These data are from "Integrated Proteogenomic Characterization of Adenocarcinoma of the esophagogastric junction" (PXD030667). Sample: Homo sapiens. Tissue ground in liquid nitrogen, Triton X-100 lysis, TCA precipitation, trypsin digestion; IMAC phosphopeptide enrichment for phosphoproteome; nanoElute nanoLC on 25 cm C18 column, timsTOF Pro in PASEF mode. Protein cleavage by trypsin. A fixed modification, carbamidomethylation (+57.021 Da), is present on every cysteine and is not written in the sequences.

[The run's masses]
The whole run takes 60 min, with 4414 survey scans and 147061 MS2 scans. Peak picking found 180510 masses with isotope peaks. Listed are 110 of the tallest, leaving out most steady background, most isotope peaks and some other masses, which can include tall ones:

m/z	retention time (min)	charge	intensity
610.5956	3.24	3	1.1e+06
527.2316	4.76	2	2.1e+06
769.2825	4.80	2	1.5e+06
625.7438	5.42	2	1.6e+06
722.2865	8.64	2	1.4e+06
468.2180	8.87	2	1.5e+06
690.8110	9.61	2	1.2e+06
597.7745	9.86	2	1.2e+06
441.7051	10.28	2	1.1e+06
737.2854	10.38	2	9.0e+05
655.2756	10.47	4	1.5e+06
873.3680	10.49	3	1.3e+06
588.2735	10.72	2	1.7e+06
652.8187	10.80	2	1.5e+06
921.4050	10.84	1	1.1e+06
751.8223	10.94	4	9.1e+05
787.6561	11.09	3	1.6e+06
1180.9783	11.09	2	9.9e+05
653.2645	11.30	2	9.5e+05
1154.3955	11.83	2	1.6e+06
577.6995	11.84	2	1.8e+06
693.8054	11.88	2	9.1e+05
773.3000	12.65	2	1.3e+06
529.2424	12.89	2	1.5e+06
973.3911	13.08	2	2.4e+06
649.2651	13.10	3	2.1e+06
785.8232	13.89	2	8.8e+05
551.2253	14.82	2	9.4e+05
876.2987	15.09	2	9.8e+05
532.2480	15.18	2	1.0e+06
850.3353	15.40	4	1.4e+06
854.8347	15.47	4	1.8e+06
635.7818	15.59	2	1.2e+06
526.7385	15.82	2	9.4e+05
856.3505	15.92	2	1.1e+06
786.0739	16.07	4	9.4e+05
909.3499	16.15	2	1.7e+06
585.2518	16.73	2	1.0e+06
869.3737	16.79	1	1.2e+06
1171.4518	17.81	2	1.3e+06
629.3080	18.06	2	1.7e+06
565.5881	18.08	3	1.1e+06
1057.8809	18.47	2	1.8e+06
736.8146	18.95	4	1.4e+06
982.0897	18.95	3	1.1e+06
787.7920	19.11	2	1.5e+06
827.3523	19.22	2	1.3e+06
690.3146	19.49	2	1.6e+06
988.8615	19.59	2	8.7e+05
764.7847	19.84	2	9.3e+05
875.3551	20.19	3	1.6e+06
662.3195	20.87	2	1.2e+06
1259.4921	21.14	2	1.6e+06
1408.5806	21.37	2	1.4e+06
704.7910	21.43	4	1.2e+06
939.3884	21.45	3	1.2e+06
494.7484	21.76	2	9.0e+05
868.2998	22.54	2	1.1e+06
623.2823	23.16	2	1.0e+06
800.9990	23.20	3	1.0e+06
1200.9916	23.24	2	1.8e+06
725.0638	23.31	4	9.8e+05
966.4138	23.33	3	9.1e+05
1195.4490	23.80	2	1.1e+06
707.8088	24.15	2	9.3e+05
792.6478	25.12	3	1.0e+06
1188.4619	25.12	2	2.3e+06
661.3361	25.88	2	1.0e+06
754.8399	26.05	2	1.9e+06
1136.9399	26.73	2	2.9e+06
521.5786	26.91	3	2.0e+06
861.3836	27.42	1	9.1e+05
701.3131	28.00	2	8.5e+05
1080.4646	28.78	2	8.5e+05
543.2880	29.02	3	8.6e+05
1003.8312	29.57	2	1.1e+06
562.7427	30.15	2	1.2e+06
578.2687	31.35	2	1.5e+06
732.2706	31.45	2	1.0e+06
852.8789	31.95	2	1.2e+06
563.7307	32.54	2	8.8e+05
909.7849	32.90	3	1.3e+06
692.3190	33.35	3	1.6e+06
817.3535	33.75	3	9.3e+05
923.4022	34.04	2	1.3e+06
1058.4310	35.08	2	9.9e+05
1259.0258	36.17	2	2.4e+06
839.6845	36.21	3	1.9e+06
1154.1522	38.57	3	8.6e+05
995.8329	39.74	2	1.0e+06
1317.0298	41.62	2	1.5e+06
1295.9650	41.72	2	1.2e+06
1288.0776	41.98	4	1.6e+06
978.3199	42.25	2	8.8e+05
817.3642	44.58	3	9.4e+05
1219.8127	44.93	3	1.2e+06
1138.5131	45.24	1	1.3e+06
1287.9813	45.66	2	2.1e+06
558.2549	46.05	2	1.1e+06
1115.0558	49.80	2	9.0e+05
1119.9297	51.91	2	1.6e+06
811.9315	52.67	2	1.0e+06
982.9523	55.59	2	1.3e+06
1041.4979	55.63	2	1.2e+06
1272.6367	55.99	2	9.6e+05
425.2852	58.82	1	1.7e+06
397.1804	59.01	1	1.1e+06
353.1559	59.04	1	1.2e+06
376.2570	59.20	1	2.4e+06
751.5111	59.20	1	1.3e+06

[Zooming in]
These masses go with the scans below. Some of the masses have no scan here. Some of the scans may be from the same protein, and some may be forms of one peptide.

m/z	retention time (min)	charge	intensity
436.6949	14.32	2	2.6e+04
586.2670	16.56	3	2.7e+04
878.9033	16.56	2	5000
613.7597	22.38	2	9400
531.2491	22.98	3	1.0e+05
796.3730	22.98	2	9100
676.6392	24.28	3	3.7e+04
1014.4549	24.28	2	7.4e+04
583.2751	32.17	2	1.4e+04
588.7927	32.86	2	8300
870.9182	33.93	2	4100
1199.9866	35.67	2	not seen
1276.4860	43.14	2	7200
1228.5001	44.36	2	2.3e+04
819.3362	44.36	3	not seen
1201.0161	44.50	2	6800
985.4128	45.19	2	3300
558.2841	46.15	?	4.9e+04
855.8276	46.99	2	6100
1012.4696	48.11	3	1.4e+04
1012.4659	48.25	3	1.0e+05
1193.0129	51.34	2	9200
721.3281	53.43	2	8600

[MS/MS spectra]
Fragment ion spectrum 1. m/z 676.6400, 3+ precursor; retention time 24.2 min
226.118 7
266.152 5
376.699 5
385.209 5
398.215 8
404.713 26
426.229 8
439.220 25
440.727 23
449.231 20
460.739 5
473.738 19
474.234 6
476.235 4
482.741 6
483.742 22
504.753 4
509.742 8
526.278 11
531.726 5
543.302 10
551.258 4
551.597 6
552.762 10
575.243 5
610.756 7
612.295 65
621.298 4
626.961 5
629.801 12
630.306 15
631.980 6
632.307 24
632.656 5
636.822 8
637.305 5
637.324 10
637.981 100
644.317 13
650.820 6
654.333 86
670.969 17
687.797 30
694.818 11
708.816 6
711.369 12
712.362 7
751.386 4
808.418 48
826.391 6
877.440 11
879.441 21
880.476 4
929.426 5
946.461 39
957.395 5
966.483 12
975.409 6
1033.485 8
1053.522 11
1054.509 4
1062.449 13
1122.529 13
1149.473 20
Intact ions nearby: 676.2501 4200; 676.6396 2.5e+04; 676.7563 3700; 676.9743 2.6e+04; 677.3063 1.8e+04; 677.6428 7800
Ranking:
#1 FIHQQPQSSS[Phospho]PVYGSSAK - 98%
Assigned peaks: 449.231 is y5 | 612.295 is y6 +Y | 711.369 is y7 +V | 808.418 is y8 +P | 404.713 is y8^2 | 975.409 is y9 +S[Phospho] | 1062.449 is y10 +S | 531.726 is y10^2 | 1149.473 is y11 +S | 575.243 is y11^2 | 687.797 is y13^2 +PQ | 398.215 is b3 +FIH | 526.278 is b4 +Q | 654.333 is b5 +Q | 751.386 is b6 +P | 879.441 is b7 +Q | 966.483 is b8 +S | 483.742 is b8^2 | 1053.522 is b9 +S | 610.756 is b10^2 +S[Phospho] | 708.816 is b12^2 +PV | 877.440 is y9-98 | 957.395 is y9-18 | 439.220 is y9-98^2 | 482.741 is y10-98^2 | 637.305 is b5-17 | 1122.529 is b10-98 | 670.969 is precursor-17^3 | 226.118 is int QP

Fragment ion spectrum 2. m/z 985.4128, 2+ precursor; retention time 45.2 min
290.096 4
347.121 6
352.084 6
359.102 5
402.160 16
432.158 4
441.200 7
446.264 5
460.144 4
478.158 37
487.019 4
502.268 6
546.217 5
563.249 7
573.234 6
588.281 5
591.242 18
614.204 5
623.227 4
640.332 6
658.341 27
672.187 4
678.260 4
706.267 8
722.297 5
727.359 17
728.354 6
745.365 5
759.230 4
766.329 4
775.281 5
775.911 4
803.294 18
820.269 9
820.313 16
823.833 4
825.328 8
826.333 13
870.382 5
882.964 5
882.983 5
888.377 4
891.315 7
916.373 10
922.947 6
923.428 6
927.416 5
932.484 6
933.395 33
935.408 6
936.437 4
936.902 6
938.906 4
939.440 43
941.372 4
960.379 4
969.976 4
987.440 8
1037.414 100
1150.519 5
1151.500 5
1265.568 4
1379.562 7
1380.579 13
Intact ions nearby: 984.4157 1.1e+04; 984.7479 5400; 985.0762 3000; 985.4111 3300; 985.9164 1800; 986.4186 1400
Ranking:
#1 SDSGMIDNLPDS[Phospho]PDEVAK - 99%
Assigned peaks: 446.264 is y4 | 658.341 is y6 +PD | 825.328 is y7 +S[Phospho] | 1037.414 is y9 +PD | 1379.562 is y12 +DNL | 290.096 is b3 +SDS | 347.121 is b4 +G | 478.158 is b5 +M | 591.242 is b6 +I | 706.267 is b7 +D | 820.313 is b8 +N | 933.395 is b9 +L | 640.332 is y6-18 | 727.359 is y7-98 | 939.440 is y9-98 | 460.144 is b5-18 | 573.234 is b6-18 | 803.294 is b8-17 | 916.373 is b9-17 | 563.249 is a6 | 441.200 is int PDEV

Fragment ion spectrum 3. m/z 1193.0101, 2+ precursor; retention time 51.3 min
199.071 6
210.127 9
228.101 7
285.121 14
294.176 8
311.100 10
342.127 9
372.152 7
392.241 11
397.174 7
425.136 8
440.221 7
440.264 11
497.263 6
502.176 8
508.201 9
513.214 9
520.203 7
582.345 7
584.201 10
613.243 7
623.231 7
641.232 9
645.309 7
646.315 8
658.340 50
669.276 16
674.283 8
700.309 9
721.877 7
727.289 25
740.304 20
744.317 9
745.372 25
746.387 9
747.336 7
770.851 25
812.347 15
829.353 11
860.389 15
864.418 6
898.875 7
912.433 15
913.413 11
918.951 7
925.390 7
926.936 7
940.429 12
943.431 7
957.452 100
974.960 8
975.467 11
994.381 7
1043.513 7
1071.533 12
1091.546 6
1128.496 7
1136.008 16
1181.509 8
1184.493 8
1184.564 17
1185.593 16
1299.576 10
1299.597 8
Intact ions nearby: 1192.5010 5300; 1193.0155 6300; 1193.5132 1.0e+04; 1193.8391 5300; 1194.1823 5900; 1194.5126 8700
Ranking:
#1 NSTLSDS[Phospho]GMIDNLPDSPDEVAK - 35%
#2 NSTLS[Phospho]DSGMIDNLPDSPDEVAK - 20%
#3 NS[Phospho]TLSDSGMIDNLPDSPDEVAK - 20%
#4 NST[Phospho]LSDSGMIDNLPDSPDEVAK - 10%
Same sequence; the site is what is uncertain.
Assigned peaks, assuming the first: 658.340 is y6 | 745.372 is y7 +S | 860.389 is y8 +D | 957.452 is y9 +P | 1184.564 is y11 +NL | 1299.597 is y12 +D | 1136.008 is y21^2 | 940.429 is y9-17 | 285.121 is b3-18 | 744.317 is b8-98 | 1184.493 is precursor-17^2 | 342.127 is int PDE | 397.174 is int PDSP

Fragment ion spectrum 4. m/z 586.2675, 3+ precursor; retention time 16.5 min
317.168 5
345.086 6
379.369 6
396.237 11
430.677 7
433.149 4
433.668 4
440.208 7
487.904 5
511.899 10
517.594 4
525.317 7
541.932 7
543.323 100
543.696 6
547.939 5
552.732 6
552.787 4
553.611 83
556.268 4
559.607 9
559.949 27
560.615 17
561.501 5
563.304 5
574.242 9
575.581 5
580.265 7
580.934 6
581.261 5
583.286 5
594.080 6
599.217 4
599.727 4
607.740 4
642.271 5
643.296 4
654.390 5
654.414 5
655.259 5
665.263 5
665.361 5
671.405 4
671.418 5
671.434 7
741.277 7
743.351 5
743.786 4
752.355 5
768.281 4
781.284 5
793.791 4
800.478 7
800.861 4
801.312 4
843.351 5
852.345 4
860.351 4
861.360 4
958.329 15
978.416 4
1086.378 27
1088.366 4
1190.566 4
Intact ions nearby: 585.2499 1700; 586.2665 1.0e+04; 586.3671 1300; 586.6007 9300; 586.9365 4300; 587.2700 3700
Ranking:
#1 RGS[Phospho]LCSGCQKPITGR - 85%
#2 RGSLCS[Phospho]GCQKPITGR - 15%
Same sequence; the site is what is uncertain.
Assigned peaks, assuming the first: 543.323 is y5 | 671.418 is y6 +K | 800.861 is y14^2 | 741.277 is b6 | 958.329 is b8 +GC | 1086.378 is b9 +Q | 543.696 is b9^2 | 607.740 is b10^2 +K | 525.317 is y5-18 | 654.390 is y6-17 | 396.237 is b4-98 | 556.268 is b5-98 | 643.296 is b6-98 | 781.284 is b7-17 | 860.351 is b8-98 | 430.677 is b8-98^2 | 553.611 is precursor-98^3 | 580.265 is precursor-18^3 | 433.149 is int SGCQ | 861.360 is b8-98 isotope

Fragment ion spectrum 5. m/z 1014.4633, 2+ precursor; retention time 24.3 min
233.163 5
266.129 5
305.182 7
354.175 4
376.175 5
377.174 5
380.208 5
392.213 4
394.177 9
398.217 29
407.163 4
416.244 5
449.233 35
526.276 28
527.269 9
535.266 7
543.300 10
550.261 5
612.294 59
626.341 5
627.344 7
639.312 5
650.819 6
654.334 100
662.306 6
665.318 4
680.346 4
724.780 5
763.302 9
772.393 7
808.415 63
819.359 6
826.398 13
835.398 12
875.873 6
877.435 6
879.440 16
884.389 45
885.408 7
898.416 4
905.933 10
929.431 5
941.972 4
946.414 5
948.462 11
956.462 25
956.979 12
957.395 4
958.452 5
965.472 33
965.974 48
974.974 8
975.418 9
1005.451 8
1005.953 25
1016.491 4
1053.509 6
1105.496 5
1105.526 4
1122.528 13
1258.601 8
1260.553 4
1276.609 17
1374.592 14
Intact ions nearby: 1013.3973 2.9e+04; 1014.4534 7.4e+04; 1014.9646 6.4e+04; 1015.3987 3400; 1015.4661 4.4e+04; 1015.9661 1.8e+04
Same neutral mass as scan 1, in a different charge state and at about the same time. Recurring here: that scan's b4, b5, b7, b9, y5, y6, y8 and y9.
Ranking:
#1 FIHQQPQSSS[Phospho]PVYGSSAK - 98%
Assigned peaks: 305.182 is y3 +SAK | 392.213 is y4 +S | 449.233 is y5 +G | 612.294 is y6 +Y | 808.415 is y8 +PV | 975.418 is y9 +S[Phospho] | 1374.592 is y13 | 884.389 is y16^2 +HQQ | 398.217 is b3 +FIH | 526.276 is b4 +Q | 654.334 is b5 +Q | 879.440 is b7 +PQ | 1053.509 is b9 +SS | 877.435 is y9-98 | 957.395 is y9-18 | 1276.609 is y13-98 | 835.398 is y16-98^2 | 875.873 is y16-17^2 | 380.208 is b3-18 | 948.462 is b8-18 | 1122.528 is b10-98 | 233.163 is a2 | 626.341 is a5 | 965.472 is precursor-98^2 | 1005.451 is precursor-18^2 | 1005.953 is precursor-17^2 | 354.175 is int QQP | 965.974 is precursor-98^2 isotope

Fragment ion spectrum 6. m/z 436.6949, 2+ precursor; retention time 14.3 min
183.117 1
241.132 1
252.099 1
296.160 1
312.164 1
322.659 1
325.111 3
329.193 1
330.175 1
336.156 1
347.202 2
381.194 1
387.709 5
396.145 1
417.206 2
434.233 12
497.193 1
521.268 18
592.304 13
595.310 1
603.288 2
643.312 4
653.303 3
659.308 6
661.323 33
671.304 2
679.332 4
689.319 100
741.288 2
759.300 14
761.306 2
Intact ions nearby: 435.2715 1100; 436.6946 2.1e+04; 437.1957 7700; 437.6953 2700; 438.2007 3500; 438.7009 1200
Ranking:
#1 IS[Phospho]ASSATR - 99%
Assigned peaks: 347.202 is y3 +ATR | 434.233 is y4 +S | 521.268 is y5 +S | 592.304 is y6 +A | 759.300 is y7 +S[Phospho] | 329.193 is y3-18 | 330.175 is y3-17 | 417.206 is y4-17 | 661.323 is y7-98 | 741.288 is y7-18 | 387.709 is precursor-98^2

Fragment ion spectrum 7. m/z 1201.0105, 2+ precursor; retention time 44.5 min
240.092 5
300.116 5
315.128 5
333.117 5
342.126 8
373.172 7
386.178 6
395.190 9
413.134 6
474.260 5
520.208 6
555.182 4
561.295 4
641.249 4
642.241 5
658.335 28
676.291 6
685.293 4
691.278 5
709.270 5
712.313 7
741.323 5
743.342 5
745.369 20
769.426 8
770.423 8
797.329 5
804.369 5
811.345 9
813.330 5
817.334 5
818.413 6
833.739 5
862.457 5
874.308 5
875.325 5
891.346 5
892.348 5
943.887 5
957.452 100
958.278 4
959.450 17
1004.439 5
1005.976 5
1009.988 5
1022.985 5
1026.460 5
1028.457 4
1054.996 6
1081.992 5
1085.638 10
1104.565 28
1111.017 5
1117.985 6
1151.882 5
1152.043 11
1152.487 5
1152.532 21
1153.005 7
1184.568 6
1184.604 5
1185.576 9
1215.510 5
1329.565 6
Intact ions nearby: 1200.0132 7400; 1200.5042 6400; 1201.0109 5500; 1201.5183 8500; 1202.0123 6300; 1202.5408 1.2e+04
Ranking:
#1 NSTLS[Phospho]DSGM[Oxidation]IDNLPDSPDEVAK - 35%
#2 NSTLSDS[Phospho]GM[Oxidation]IDNLPDSPDEVAK - 25%
#3 NS[Phospho]TLSDSGM[Oxidation]IDNLPDSPDEVAK - 20%
#4 NST[Phospho]LSDSGM[Oxidation]IDNLPDSPDEVAK - 10%
Same sequence; the site is what is uncertain.
Assigned peaks, assuming the first: 561.295 is y5 | 658.335 is y6 +P | 745.369 is y7 +S | 957.452 is y9 +PD | 1184.568 is y11 +NL | 891.346 is b9-98 | 1004.439 is b10-98 | 1152.043 is precursor-98^2 | 300.116 is int PDS | 342.126 is int PDE | 892.348 is b9-98 isotope | 1185.576 is y11 isotope

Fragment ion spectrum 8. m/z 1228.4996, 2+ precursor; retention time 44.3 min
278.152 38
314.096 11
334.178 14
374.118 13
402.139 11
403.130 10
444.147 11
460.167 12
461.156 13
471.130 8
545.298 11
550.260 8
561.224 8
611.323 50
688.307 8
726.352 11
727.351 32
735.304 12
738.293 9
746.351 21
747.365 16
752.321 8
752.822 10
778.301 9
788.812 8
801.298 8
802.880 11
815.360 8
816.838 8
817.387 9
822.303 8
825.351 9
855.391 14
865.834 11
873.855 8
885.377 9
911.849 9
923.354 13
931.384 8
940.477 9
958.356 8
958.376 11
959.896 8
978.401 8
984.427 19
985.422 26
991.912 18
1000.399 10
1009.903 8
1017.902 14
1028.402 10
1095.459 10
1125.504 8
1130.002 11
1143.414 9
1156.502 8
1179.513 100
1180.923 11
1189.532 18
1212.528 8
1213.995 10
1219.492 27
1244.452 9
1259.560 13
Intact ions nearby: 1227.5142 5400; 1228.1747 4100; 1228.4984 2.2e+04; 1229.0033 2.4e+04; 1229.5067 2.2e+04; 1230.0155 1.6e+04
Ranking:
#1 SNMSVARS[Phospho]DDTLDEEDSFVMK - 45%
#2 S[Phospho]NMSVARSDDTLDEEDSFVMK - 40%
#3 SNMS[Phospho]VARSDDTLDEEDSFVMK - 10%
Same sequence; the site is what is uncertain.
Assigned peaks, assuming the first: 278.152 is y2 +MK | 611.323 is y5 +SFV | 726.352 is y6 +D | 855.391 is y7 +E | 984.427 is y8 +E | 1212.528 is y10 +LD | 746.351 is b7 | 1028.402 is b9 +S[Phospho]D | 1143.414 is b10 +D | 1244.452 is b11 +T | 801.298 is b14^2 +LDE | 865.834 is b15^2 +E | 923.354 is b16^2 +D | 402.139 is b4-18 | 403.130 is b4-17 | 1259.560 is b12-98 | 752.321 is b14-98^2 | 816.838 is b15-98^2 | 958.356 is b17-17^2 | 1179.513 is precursor-98^2 | 1219.492 is precursor-18^2 | 334.178 is int SFV | 374.118 is int DEE | 752.822 is b14-98^2 isotope

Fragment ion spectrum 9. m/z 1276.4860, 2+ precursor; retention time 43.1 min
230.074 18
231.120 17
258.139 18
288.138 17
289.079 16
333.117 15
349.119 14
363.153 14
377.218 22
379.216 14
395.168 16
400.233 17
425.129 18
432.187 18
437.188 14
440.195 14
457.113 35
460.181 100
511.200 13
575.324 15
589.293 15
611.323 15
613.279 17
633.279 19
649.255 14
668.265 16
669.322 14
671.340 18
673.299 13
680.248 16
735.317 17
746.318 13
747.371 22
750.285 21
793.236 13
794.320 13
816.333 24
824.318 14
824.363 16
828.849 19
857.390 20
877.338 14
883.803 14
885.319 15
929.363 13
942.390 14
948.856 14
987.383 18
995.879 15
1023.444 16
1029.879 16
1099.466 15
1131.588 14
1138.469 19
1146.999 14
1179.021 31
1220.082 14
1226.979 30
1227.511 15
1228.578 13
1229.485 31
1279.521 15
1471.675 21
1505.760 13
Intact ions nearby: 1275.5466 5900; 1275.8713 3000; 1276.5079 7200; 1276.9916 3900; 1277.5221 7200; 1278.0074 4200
Ranking:
#1 S[Phospho]NM[Oxidation]S[Phospho]VARSDDTLDEEDSFVMK - 25%
#2 S[Phospho]NM[Oxidation]SVARS[Phospho]DDTLDEEDSFVMK - 15%
#3 SNM[Oxidation]S[Phospho]VARS[Phospho]DDTLDEEDSFVMK - 10%
Same sequence; the site is what is uncertain.
Assigned peaks, assuming the first: 377.218 is y3 +VMK | 611.323 is y5 +SF | 1099.466 is y9 | 824.318 is b7-98 | 1227.511 is precursor-98^2

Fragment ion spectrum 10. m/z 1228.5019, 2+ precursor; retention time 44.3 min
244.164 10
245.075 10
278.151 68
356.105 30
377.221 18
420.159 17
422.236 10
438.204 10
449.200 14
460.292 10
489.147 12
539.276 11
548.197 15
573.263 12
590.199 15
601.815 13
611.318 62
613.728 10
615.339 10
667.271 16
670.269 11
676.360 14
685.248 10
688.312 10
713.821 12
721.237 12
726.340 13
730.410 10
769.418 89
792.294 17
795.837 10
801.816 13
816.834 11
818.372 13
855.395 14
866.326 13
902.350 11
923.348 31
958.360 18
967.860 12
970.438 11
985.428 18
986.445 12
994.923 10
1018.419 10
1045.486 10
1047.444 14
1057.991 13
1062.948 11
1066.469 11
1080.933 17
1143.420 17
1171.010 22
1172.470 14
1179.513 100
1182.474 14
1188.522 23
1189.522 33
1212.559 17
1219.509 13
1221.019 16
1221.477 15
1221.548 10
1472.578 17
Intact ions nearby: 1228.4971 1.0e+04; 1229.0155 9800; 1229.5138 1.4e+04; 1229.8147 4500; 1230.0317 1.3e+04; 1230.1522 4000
Ranking:
#1 S[Phospho]NMSVARSDDTLDEEDSFVMK - 45%
#2 SNMSVARS[Phospho]DDTLDEEDSFVMK - 35%
#3 SNMS[Phospho]VARSDDTLDEEDSFVMK - 5%
Same sequence; the site is what is uncertain.
Assigned peaks, assuming the first: 278.151 is y2 +MK | 377.221 is y3 +V | 611.318 is y5 +SF | 726.340 is y6 +D | 855.395 is y7 +E | 1212.559 is y10 +LDE | 1143.420 is b10 | 1472.578 is b13 +TLD | 923.348 is b16^2 +EED | 970.438 is y17-17^2 | 613.728 is b11-18^2 | 670.269 is b12-18^2 | 792.294 is b14-18^2 | 816.834 is b15-98^2 | 958.360 is b17-17^2 | 1080.933 is b19-18^2 | 1179.513 is precursor-98^2 | 1219.509 is precursor-18^2 | 489.147 is int DEED

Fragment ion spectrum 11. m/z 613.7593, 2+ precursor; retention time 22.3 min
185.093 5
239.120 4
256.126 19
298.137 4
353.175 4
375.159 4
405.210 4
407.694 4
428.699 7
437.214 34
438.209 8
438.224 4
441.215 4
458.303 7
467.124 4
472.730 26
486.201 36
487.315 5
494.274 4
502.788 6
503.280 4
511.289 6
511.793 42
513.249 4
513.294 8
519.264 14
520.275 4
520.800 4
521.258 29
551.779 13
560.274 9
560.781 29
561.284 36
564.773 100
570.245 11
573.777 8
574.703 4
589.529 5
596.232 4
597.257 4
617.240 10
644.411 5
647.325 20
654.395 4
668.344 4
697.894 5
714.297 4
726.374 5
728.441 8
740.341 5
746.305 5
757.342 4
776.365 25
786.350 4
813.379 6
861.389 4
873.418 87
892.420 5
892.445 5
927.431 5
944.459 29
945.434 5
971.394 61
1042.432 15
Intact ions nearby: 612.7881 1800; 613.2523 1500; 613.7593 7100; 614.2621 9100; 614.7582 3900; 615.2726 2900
Ranking:
#1 SPAPEQFQS[Phospho]R - 99%
Assigned peaks: 617.240 is y4 | 971.394 is y7 +PEQ | 486.201 is y7^2 | 1042.432 is y8 +A | 570.245 is y9^2 +P | 185.093 is b2 +SP | 256.126 is b3 +A | 757.342 is b7 | 519.264 is y4-98 | 647.325 is y5-98 | 776.365 is y6-98 | 873.418 is y7-98 | 437.214 is y7-98^2 | 944.459 is y8-98 | 472.730 is y8-98^2 | 521.258 is y9-98^2 | 564.773 is precursor-98^2 | 298.137 is int APE

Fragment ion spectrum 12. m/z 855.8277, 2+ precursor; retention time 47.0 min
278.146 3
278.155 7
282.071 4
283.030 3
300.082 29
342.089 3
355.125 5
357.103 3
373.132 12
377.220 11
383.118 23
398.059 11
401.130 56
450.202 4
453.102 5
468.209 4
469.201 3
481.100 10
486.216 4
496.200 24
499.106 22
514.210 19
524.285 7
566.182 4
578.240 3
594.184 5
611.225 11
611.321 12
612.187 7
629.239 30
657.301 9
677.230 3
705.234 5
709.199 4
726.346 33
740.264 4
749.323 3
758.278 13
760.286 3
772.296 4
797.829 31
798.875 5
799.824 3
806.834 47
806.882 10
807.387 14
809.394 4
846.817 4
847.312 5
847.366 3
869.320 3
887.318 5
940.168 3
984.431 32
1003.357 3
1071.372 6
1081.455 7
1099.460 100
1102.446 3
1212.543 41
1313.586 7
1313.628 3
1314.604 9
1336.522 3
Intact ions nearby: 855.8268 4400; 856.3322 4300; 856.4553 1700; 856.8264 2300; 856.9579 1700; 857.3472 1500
Ranking:
#1 S[Phospho]DDTLDEEDSFVMK - 99%
Assigned peaks: 278.155 is y2 +MK | 377.220 is y3 +V | 524.285 is y4 +F | 611.321 is y5 +S | 726.346 is y6 +D | 984.431 is y8 +EE | 1099.460 is y9 +D | 1212.543 is y10 +L | 1313.586 is y11 +T | 657.301 is y11^2 | 283.030 is b2 +S[Phospho]D | 398.059 is b3 +D | 499.106 is b4 +T | 612.187 is b5 +L | 1081.455 is y9-18 | 300.082 is b3-98 | 401.130 is b4-98 | 481.100 is b4-18 | 514.210 is b5-98 | 594.184 is b5-18 | 629.239 is b6-98 | 709.199 is b6-18 | 758.278 is b7-98 | 887.318 is b8-98 | 806.834 is precursor-98^2 | 846.817 is precursor-18^2 | 847.312 is precursor-17^2

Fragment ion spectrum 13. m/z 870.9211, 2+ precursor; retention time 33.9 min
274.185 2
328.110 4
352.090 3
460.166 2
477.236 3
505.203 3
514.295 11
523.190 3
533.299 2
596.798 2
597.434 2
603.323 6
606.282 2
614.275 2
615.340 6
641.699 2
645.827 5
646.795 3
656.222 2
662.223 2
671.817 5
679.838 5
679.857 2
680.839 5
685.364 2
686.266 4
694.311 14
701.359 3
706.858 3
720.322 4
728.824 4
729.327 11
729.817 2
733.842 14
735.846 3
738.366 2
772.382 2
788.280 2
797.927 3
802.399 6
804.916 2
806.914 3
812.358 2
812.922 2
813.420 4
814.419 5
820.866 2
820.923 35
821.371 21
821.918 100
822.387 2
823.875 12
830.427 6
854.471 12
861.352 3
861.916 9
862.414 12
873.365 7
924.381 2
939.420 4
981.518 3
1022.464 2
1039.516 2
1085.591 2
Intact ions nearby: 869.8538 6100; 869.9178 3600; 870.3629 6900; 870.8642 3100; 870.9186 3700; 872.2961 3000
Ranking:
#1 RSSGTS[Phospho]GLLPVEQSSR - 35%
#2 RS[Phospho]SGTSGLLPVEQSSR - 25%
#3 RSS[Phospho]GTSGLLPVEQSSR - 20%
#4 RSSGT[Phospho]SGLLPVEQSSR - 10%
Same sequence; the site is what is uncertain.
Assigned peaks, assuming the first: 477.236 is y4 | 606.282 is y5 +E | 802.399 is y7 +PV | 1085.591 is y10 +GLL | 656.222 is b6 | 939.420 is b9 +GLL | 821.918 is precursor-98^2 | 861.916 is precursor-18^2 | 862.414 is precursor-17^2

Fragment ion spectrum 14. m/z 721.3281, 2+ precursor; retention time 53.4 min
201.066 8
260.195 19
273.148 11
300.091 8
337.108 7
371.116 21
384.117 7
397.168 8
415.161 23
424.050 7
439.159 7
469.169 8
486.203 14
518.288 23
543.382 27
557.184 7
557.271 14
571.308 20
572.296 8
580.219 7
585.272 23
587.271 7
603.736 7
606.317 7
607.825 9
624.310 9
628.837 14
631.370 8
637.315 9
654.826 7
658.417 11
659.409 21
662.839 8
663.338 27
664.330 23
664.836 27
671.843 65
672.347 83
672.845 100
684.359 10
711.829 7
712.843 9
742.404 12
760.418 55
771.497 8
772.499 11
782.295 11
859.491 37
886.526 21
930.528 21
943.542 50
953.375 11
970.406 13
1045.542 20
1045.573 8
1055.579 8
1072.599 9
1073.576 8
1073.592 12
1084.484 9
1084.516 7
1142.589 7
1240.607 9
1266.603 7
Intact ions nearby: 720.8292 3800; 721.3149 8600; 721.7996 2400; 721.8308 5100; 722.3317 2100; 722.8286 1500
Ranking:
#1 SNS[Phospho]EGDLDGLILK via the M+1 peak - 55%
#2 S[Phospho]NSEGDLDGLILK via the M+1 peak - 25%
#3 S[Phospho]N[Deamidated]SEGDLDGLILK - 20%
Assigned peaks, assuming the first: 260.195 is y2 +LK | 543.382 is y5 +GLI | 658.417 is y6 +D | 771.497 is y7 +L | 886.526 is y8 +D | 943.542 is y9 +G | 1072.599 is y10 +E | 1055.579 is y10-17 | 571.308 is y11-98^2 | 970.406 is b10-98 | 671.843 is precursor-98^2 | 711.829 is precursor-18^2 | 672.347 is precursor-98^2 isotope | 672.845 is precursor-98^2 2nd isotope | 772.499 is y7 isotope

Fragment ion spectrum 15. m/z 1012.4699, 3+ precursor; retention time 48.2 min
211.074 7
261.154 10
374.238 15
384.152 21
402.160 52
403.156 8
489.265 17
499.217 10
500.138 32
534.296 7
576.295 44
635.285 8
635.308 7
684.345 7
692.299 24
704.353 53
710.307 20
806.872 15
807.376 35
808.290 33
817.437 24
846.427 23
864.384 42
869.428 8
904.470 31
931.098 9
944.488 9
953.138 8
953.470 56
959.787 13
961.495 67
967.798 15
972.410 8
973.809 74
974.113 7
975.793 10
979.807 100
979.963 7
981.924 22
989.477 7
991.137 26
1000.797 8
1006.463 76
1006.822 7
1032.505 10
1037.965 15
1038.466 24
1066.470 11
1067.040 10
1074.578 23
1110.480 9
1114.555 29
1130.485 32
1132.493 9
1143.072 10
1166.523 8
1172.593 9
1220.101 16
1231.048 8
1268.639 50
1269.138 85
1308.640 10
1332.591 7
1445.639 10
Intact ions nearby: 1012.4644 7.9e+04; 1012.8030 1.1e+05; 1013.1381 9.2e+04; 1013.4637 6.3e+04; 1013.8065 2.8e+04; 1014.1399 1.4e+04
Ranking:
#1 T[Phospho]GSSSPPGGPPKPGSQLDSM[Oxidation]LGSLQSDLNK - 35%
#2 TGSSS[Phospho]PPGGPPKPGSQLDSM[Oxidation]LGSLQSDLNK - 35%
#3 TGS[Phospho]SSPPGGPPKPGSQLDSM[Oxidation]LGSLQSDLNK - 15%
#4 TGSS[Phospho]SPPGGPPKPGSQLDSM[Oxidation]LGSLQSDLNK - 10%
Same sequence; the site is what is uncertain.
Assigned peaks, assuming the first: 261.154 is y2 +NK | 374.238 is y3 +L | 489.265 is y4 +D | 576.295 is y5 +S | 704.353 is y6 +Q | 817.437 is y7 +L | 904.470 is y8 +S | 961.495 is y9 +G | 1074.578 is y10 +L | 1308.640 is y12 +SM[Oxidation] | 953.470 is y18^2 | 1114.555 is y21^2 +PPK | 1143.072 is y22^2 +G | 1220.101 is y24^2 +PG | 1268.639 is y25^2 +P | 500.138 is b5 | 808.290 is b9 | 1130.485 is b12 +PPK | 806.872 is b17^2 | 864.384 is b18^2 +D | 1037.965 is b21^2 +SM[Oxidation]L | 1066.470 is b22^2 +G | 1166.523 is b24^2 +SL | 402.160 is b5-98 | 499.217 is b6-98 | 710.307 is b9-98 | 1032.505 is b12-98 | 972.410 is b20-18^2 | 979.807 is precursor-98^3 | 991.137 is precursor-64^3 | 1006.463 is precursor-18^3 | 1038.466 is b21^2 isotope | 1269.138 is y25^2 isotope

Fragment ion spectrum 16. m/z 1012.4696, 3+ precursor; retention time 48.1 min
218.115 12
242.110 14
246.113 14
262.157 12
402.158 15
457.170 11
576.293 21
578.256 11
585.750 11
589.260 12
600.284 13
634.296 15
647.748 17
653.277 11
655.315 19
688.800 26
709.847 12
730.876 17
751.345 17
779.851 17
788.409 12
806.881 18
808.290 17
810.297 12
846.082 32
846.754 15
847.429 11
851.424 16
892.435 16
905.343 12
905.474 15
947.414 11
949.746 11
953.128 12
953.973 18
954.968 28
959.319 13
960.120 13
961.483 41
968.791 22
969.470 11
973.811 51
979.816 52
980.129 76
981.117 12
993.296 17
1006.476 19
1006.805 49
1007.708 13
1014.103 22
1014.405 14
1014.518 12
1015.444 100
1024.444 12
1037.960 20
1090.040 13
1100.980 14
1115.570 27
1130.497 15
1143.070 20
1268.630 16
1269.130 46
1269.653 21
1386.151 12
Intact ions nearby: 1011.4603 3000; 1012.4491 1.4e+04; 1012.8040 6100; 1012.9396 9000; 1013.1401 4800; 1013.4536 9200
Ranking:
#1 TGSSS[Phospho]PPGGPPKPGSQLDSM[Oxidation]LGSLQSDLNK - 60%
#2 TGSS[Phospho]SPPGGPPKPGSQLDSM[Oxidation]LGSLQSDLNK - 10%
#3 T[Phospho]GSSSPPGGPPKPGSQLDSM[Oxidation]LGSLQSDLNK - 10%
#4 TGS[Phospho]SSPPGGPPKPGSQLDSM[Oxidation]LGSLQSDLNK - 5%
Same sequence; the site is what is uncertain.
Assigned peaks, assuming the first: 576.293 is y5 | 961.483 is y9 | 1143.070 is y22^2 | 1268.630 is y25^2 +PPG | 246.113 is b3 +TGS | 808.290 is b9 | 905.343 is b10 +P | 1130.497 is b12 +PK | 806.881 is b17^2 | 1037.960 is b21^2 | 402.158 is b5-98 | 653.277 is b8-98 | 1100.980 is b23-18^2 | 218.115 is a3 | 979.816 is precursor-98^3 | 1006.476 is precursor-18^3 | 1006.805 is precursor-17^3 | 1269.130 is y25^2 isotope

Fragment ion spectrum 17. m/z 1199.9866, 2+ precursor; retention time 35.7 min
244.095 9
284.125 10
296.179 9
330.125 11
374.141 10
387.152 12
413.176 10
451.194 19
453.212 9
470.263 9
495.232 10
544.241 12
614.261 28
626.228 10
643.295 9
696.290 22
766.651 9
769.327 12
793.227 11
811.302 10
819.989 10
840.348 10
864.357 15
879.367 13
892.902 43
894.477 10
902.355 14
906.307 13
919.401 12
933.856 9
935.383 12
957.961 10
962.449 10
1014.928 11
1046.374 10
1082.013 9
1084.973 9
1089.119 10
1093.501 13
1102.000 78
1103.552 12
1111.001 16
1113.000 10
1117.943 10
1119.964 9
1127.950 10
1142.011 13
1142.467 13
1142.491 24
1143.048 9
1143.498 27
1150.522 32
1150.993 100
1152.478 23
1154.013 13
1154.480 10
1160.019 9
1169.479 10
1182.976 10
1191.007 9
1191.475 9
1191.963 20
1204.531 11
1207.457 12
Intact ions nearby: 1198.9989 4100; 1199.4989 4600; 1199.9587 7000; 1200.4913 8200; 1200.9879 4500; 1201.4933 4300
Ranking:
#1 RRS[Phospho]S[Phospho]CVSLGETAASYYGSCK - 30%
#2 RRSS[Phospho]CVS[Phospho]LGETAASYYGSCK - 15%
#3 RRS[Phospho]SCVS[Phospho]LGETAASYYGSCK - 15%
#4 RRSS[Phospho]CVSLGET[Phospho]AASYYGSCK - 10%
Same sequence; the site is what is uncertain.
Assigned peaks, assuming the first: 451.194 is y4 | 614.261 is y5 +Y | 864.357 is y7 +SY | 935.383 is y8 +A | 906.307 is b6 | 296.179 is b2-17 | 1150.993 is precursor-98^2 | 1191.475 is precursor-17^2

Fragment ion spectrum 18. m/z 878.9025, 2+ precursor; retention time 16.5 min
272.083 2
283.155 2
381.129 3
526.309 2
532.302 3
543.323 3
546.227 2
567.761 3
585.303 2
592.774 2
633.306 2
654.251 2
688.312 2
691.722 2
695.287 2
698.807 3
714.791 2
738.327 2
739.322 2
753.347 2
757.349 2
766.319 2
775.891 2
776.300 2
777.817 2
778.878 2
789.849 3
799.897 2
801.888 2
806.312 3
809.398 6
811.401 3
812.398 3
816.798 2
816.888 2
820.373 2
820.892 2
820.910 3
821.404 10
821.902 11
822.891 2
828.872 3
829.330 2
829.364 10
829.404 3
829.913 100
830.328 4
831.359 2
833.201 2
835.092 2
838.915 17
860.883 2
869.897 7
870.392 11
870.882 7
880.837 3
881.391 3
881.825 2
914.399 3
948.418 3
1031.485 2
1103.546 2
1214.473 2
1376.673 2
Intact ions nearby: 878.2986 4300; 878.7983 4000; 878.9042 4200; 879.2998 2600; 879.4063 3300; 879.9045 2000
Ranking:
#1 RGS[Phospho]LCSGCQKPITGR - 60%
Assigned peaks: 543.323 is y5 | 1103.546 is y10 | 1376.673 is y12 +LC | 381.129 is b3 +RGS[Phospho] | 654.251 is b5 +LC | 1214.473 is b10 | 283.155 is b3-98 | 829.913 is precursor-98^2 | 869.897 is precursor-18^2 | 870.392 is precursor-17^2

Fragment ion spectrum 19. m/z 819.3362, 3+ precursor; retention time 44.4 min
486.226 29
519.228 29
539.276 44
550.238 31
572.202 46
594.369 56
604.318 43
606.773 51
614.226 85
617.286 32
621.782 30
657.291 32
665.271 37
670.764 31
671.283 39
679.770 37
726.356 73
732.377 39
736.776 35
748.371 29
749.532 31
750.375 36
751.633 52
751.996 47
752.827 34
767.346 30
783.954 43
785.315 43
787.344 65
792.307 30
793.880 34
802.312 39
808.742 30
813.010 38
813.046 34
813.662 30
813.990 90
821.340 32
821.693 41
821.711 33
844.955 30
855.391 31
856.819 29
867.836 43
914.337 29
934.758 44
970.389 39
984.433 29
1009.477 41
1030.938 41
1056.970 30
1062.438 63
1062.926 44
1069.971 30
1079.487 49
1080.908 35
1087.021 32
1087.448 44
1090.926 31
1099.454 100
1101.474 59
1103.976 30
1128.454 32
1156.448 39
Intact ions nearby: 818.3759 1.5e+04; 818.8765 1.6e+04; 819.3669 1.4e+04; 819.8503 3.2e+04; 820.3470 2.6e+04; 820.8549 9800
Ranking:
#1 SNMSVARS[Phospho]DDTLDEEDSFVMK - 50%
#2 SNMS[Phospho]VARSDDTLDEEDSFVMK - 20%
#3 S[Phospho]NMSVARSDDTLDEEDSFVMK - 10%
#4 SNMSVARSDDT[Phospho]LDEEDSFVMK - 5%
Same sequence; the site is what is uncertain.
Assigned peaks, assuming the first: 726.356 is y6 | 855.391 is y7 +E | 984.433 is y8 +E | 1099.454 is y9 +D | 550.238 is y9^2 | 606.773 is y10^2 +L | 657.291 is y11^2 +T | 1062.438 is y18^2 | 519.228 is b5 | 572.202 is b10^2 | 736.776 is b13^2 +TLD | 614.226 is b11-17^2 | 670.764 is b12-17^2 | 792.307 is b14-18^2 | 856.819 is b15-18^2 | 914.337 is b16-18^2 | 1080.908 is b19-18^2 | 813.662 is precursor-17^3

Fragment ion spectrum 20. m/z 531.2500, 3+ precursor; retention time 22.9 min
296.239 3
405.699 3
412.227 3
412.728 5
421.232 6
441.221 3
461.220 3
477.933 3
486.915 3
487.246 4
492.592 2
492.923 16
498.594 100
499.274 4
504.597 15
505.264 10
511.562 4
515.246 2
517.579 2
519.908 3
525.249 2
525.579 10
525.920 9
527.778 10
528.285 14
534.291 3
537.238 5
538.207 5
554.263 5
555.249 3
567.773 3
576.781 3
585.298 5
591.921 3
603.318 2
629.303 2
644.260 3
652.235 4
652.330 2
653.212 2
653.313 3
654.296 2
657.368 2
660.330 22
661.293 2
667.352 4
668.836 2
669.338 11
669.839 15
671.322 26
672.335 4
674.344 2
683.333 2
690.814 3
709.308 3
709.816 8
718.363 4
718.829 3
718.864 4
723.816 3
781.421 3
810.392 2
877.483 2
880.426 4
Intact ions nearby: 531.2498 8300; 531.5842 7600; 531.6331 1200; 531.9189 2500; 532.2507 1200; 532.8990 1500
Ranking:
#1 RVS[Phospho]DNLRPFHDR - 99%
Assigned peaks: 671.322 is y5 | 527.778 is y8^2 +NLR | 585.298 is y9^2 +D | 538.207 is b4 | 652.235 is b5 +N | 461.220 is b7^2 +LR | 709.308 is b11^2 | 653.313 is y5-18 | 654.296 is y5-17 | 810.392 is y6-17 | 405.699 is y6-17^2 | 576.781 is y9-17^2 | 669.338 is y11-98^2 | 709.816 is y11-17^2 | 554.263 is b5-98 | 667.352 is b6-98 | 412.227 is b7-98^2 | 534.291 is b9-98^2 | 660.330 is b11-98^2 | 498.594 is precursor-98^3 | 525.249 is precursor-18^3 | 525.579 is precursor-17^3 | 669.839 is y11-98^2 isotope

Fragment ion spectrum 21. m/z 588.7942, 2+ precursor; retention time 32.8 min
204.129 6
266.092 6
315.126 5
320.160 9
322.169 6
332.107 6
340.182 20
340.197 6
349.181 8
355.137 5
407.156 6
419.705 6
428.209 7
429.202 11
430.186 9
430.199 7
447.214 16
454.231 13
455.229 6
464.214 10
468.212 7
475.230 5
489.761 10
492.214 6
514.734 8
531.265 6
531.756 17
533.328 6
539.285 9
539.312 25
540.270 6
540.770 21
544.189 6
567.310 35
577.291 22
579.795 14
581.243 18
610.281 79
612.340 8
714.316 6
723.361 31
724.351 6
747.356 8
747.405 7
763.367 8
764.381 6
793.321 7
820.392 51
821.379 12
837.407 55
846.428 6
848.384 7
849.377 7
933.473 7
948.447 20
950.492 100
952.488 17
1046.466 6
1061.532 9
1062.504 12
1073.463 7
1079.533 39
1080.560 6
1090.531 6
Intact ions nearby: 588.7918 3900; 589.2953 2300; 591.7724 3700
Ranking:
#1 INQGWLDSSR via the M+1 peak - 90%
Assigned peaks: 349.181 is y3 +SSR | 464.214 is y4 +D | 577.291 is y5 +L | 763.367 is y6 +W | 820.392 is y7 +G | 948.447 is y8 +Q | 1062.504 is y9 +N | 531.756 is y9^2

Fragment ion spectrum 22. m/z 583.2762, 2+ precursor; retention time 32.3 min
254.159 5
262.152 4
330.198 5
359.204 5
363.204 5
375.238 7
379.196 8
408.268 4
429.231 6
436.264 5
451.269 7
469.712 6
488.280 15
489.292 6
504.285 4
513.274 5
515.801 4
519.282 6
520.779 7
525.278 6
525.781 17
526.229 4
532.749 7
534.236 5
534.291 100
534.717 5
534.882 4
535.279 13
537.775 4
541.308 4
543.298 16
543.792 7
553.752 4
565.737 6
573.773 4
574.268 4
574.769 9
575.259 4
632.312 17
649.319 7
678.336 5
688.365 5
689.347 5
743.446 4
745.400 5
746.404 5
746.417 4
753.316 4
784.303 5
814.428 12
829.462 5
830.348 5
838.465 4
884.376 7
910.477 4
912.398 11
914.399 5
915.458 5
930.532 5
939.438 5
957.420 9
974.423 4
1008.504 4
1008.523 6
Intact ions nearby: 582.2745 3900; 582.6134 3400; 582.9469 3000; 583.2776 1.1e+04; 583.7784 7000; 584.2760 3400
Ranking:
#1 RPS[Phospho]LPCISR - 90%
#2 PRS[Phospho]LPCISR - 5%
The order of two neighbouring residues is in doubt.
Assigned peaks, assuming the first: 262.152 is y2 +SR | 375.238 is y3 +I | 632.312 is y5 +PC | 745.400 is y6 +L | 912.398 is y7 +S[Phospho] | 254.159 is b2 +RP | 534.236 is b4 +S[Phospho]L | 814.428 is y7-98 | 436.264 is b4-98 | 974.423 is b8-17 | 534.291 is precursor-98^2 | 574.268 is precursor-18^2 | 574.769 is precursor-17^2

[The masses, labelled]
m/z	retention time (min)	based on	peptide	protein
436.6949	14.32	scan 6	IS[Phospho]ASSATR	PXN
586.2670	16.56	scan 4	RGS[Phospho]LCSGCQKPITGR (site uncertain)	PXN
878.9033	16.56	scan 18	RGS[Phospho]LCSGCQKPITGR (uncertain)	PXN, if the peptide is right
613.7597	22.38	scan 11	SPAPEQFQS[Phospho]R	SH3BP4
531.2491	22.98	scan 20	RVS[Phospho]DNLRPFHDR	DOCK2
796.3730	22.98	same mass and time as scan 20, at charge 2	RVS[Phospho]DNLRPFHDR	DOCK2
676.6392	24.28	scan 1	FIHQQPQSSS[Phospho]PVYGSSAK	PXN
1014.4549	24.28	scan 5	FIHQQPQSSS[Phospho]PVYGSSAK	PXN
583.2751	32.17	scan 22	RPS[Phospho]LPCISR	PDE3B
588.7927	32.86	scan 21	INQGWLDSSR via the M+1 peak	FERMT2
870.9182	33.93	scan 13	RSSGTS[Phospho]GLLPVEQSSR (site uncertain)	PDE3B
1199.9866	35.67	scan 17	RRS[Phospho]S[Phospho]CVSLGETAASYYGSCK (only a guess)	PDE3B, if the peptide is right
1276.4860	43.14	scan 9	S[Phospho]NM[Oxidation]S[Phospho]VARSDDTLDEEDSFVMK (only a guess)	DAPK1, if the peptide is right
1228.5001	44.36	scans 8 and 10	SNMSVARS[Phospho]DDTLDEEDSFVMK (site uncertain)	DAPK1
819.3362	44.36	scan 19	SNMSVARS[Phospho]DDTLDEEDSFVMK (site uncertain)	DAPK1
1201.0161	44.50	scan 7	NSTLS[Phospho]DSGM[Oxidation]IDNLPDSPDEVAK (site uncertain)	SH3BP4
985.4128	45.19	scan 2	SDSGMIDNLPDS[Phospho]PDEVAK	SH3BP4
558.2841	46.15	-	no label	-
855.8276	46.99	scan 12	S[Phospho]DDTLDEEDSFVMK	DAPK1
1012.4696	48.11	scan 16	TGSSS[Phospho]PPGGPPKPGSQLDSM[Oxidation]LGSLQSDLNK (site uncertain)	PXN
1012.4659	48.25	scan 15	T[Phospho]GSSSPPGGPPKPGSQLDSM[Oxidation]LGSLQSDLNK (site uncertain)	PXN
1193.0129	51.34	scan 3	NSTLSDS[Phospho]GMIDNLPDSPDEVAK (site uncertain)	SH3BP4
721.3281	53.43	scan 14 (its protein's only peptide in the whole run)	SNS[Phospho]EGDLDGLILK via the M+1 peak (modification uncertain)	ZNF84 (rests on one peptide)

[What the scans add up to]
- Scans 1, 4, 5, 6, 15 and 16: 4 peptides of Paxillin (PXN, P49023). These scans cover residues 76-93, 257-264, 318-347 and 531-545 of its 591 residues. Scan 18 may belong here too.
- Scans 2, 3, 7 and 11: 3 peptides of SH3 domain-binding protein 4 (SH3BP4, Q9P0V3). These scans cover residues 116-137 and 271-280 of its 963 residues.
- Scans 8, 10, 12 and 19: 2 peptides of Death-associated protein kinase 1 (DAPK1, P53355). These scans cover residues 326-346 of its 1430 residues. Scan 9 may belong here too.
- Scans 13 and 22: 2 peptides of cGMP-inhibited 3',5'-cyclic phosphodiesterase 3B (PDE3B, Q13370). These scans cover residues 316-324 and 440-455 of its 1112 residues. Scan 17 may belong here too.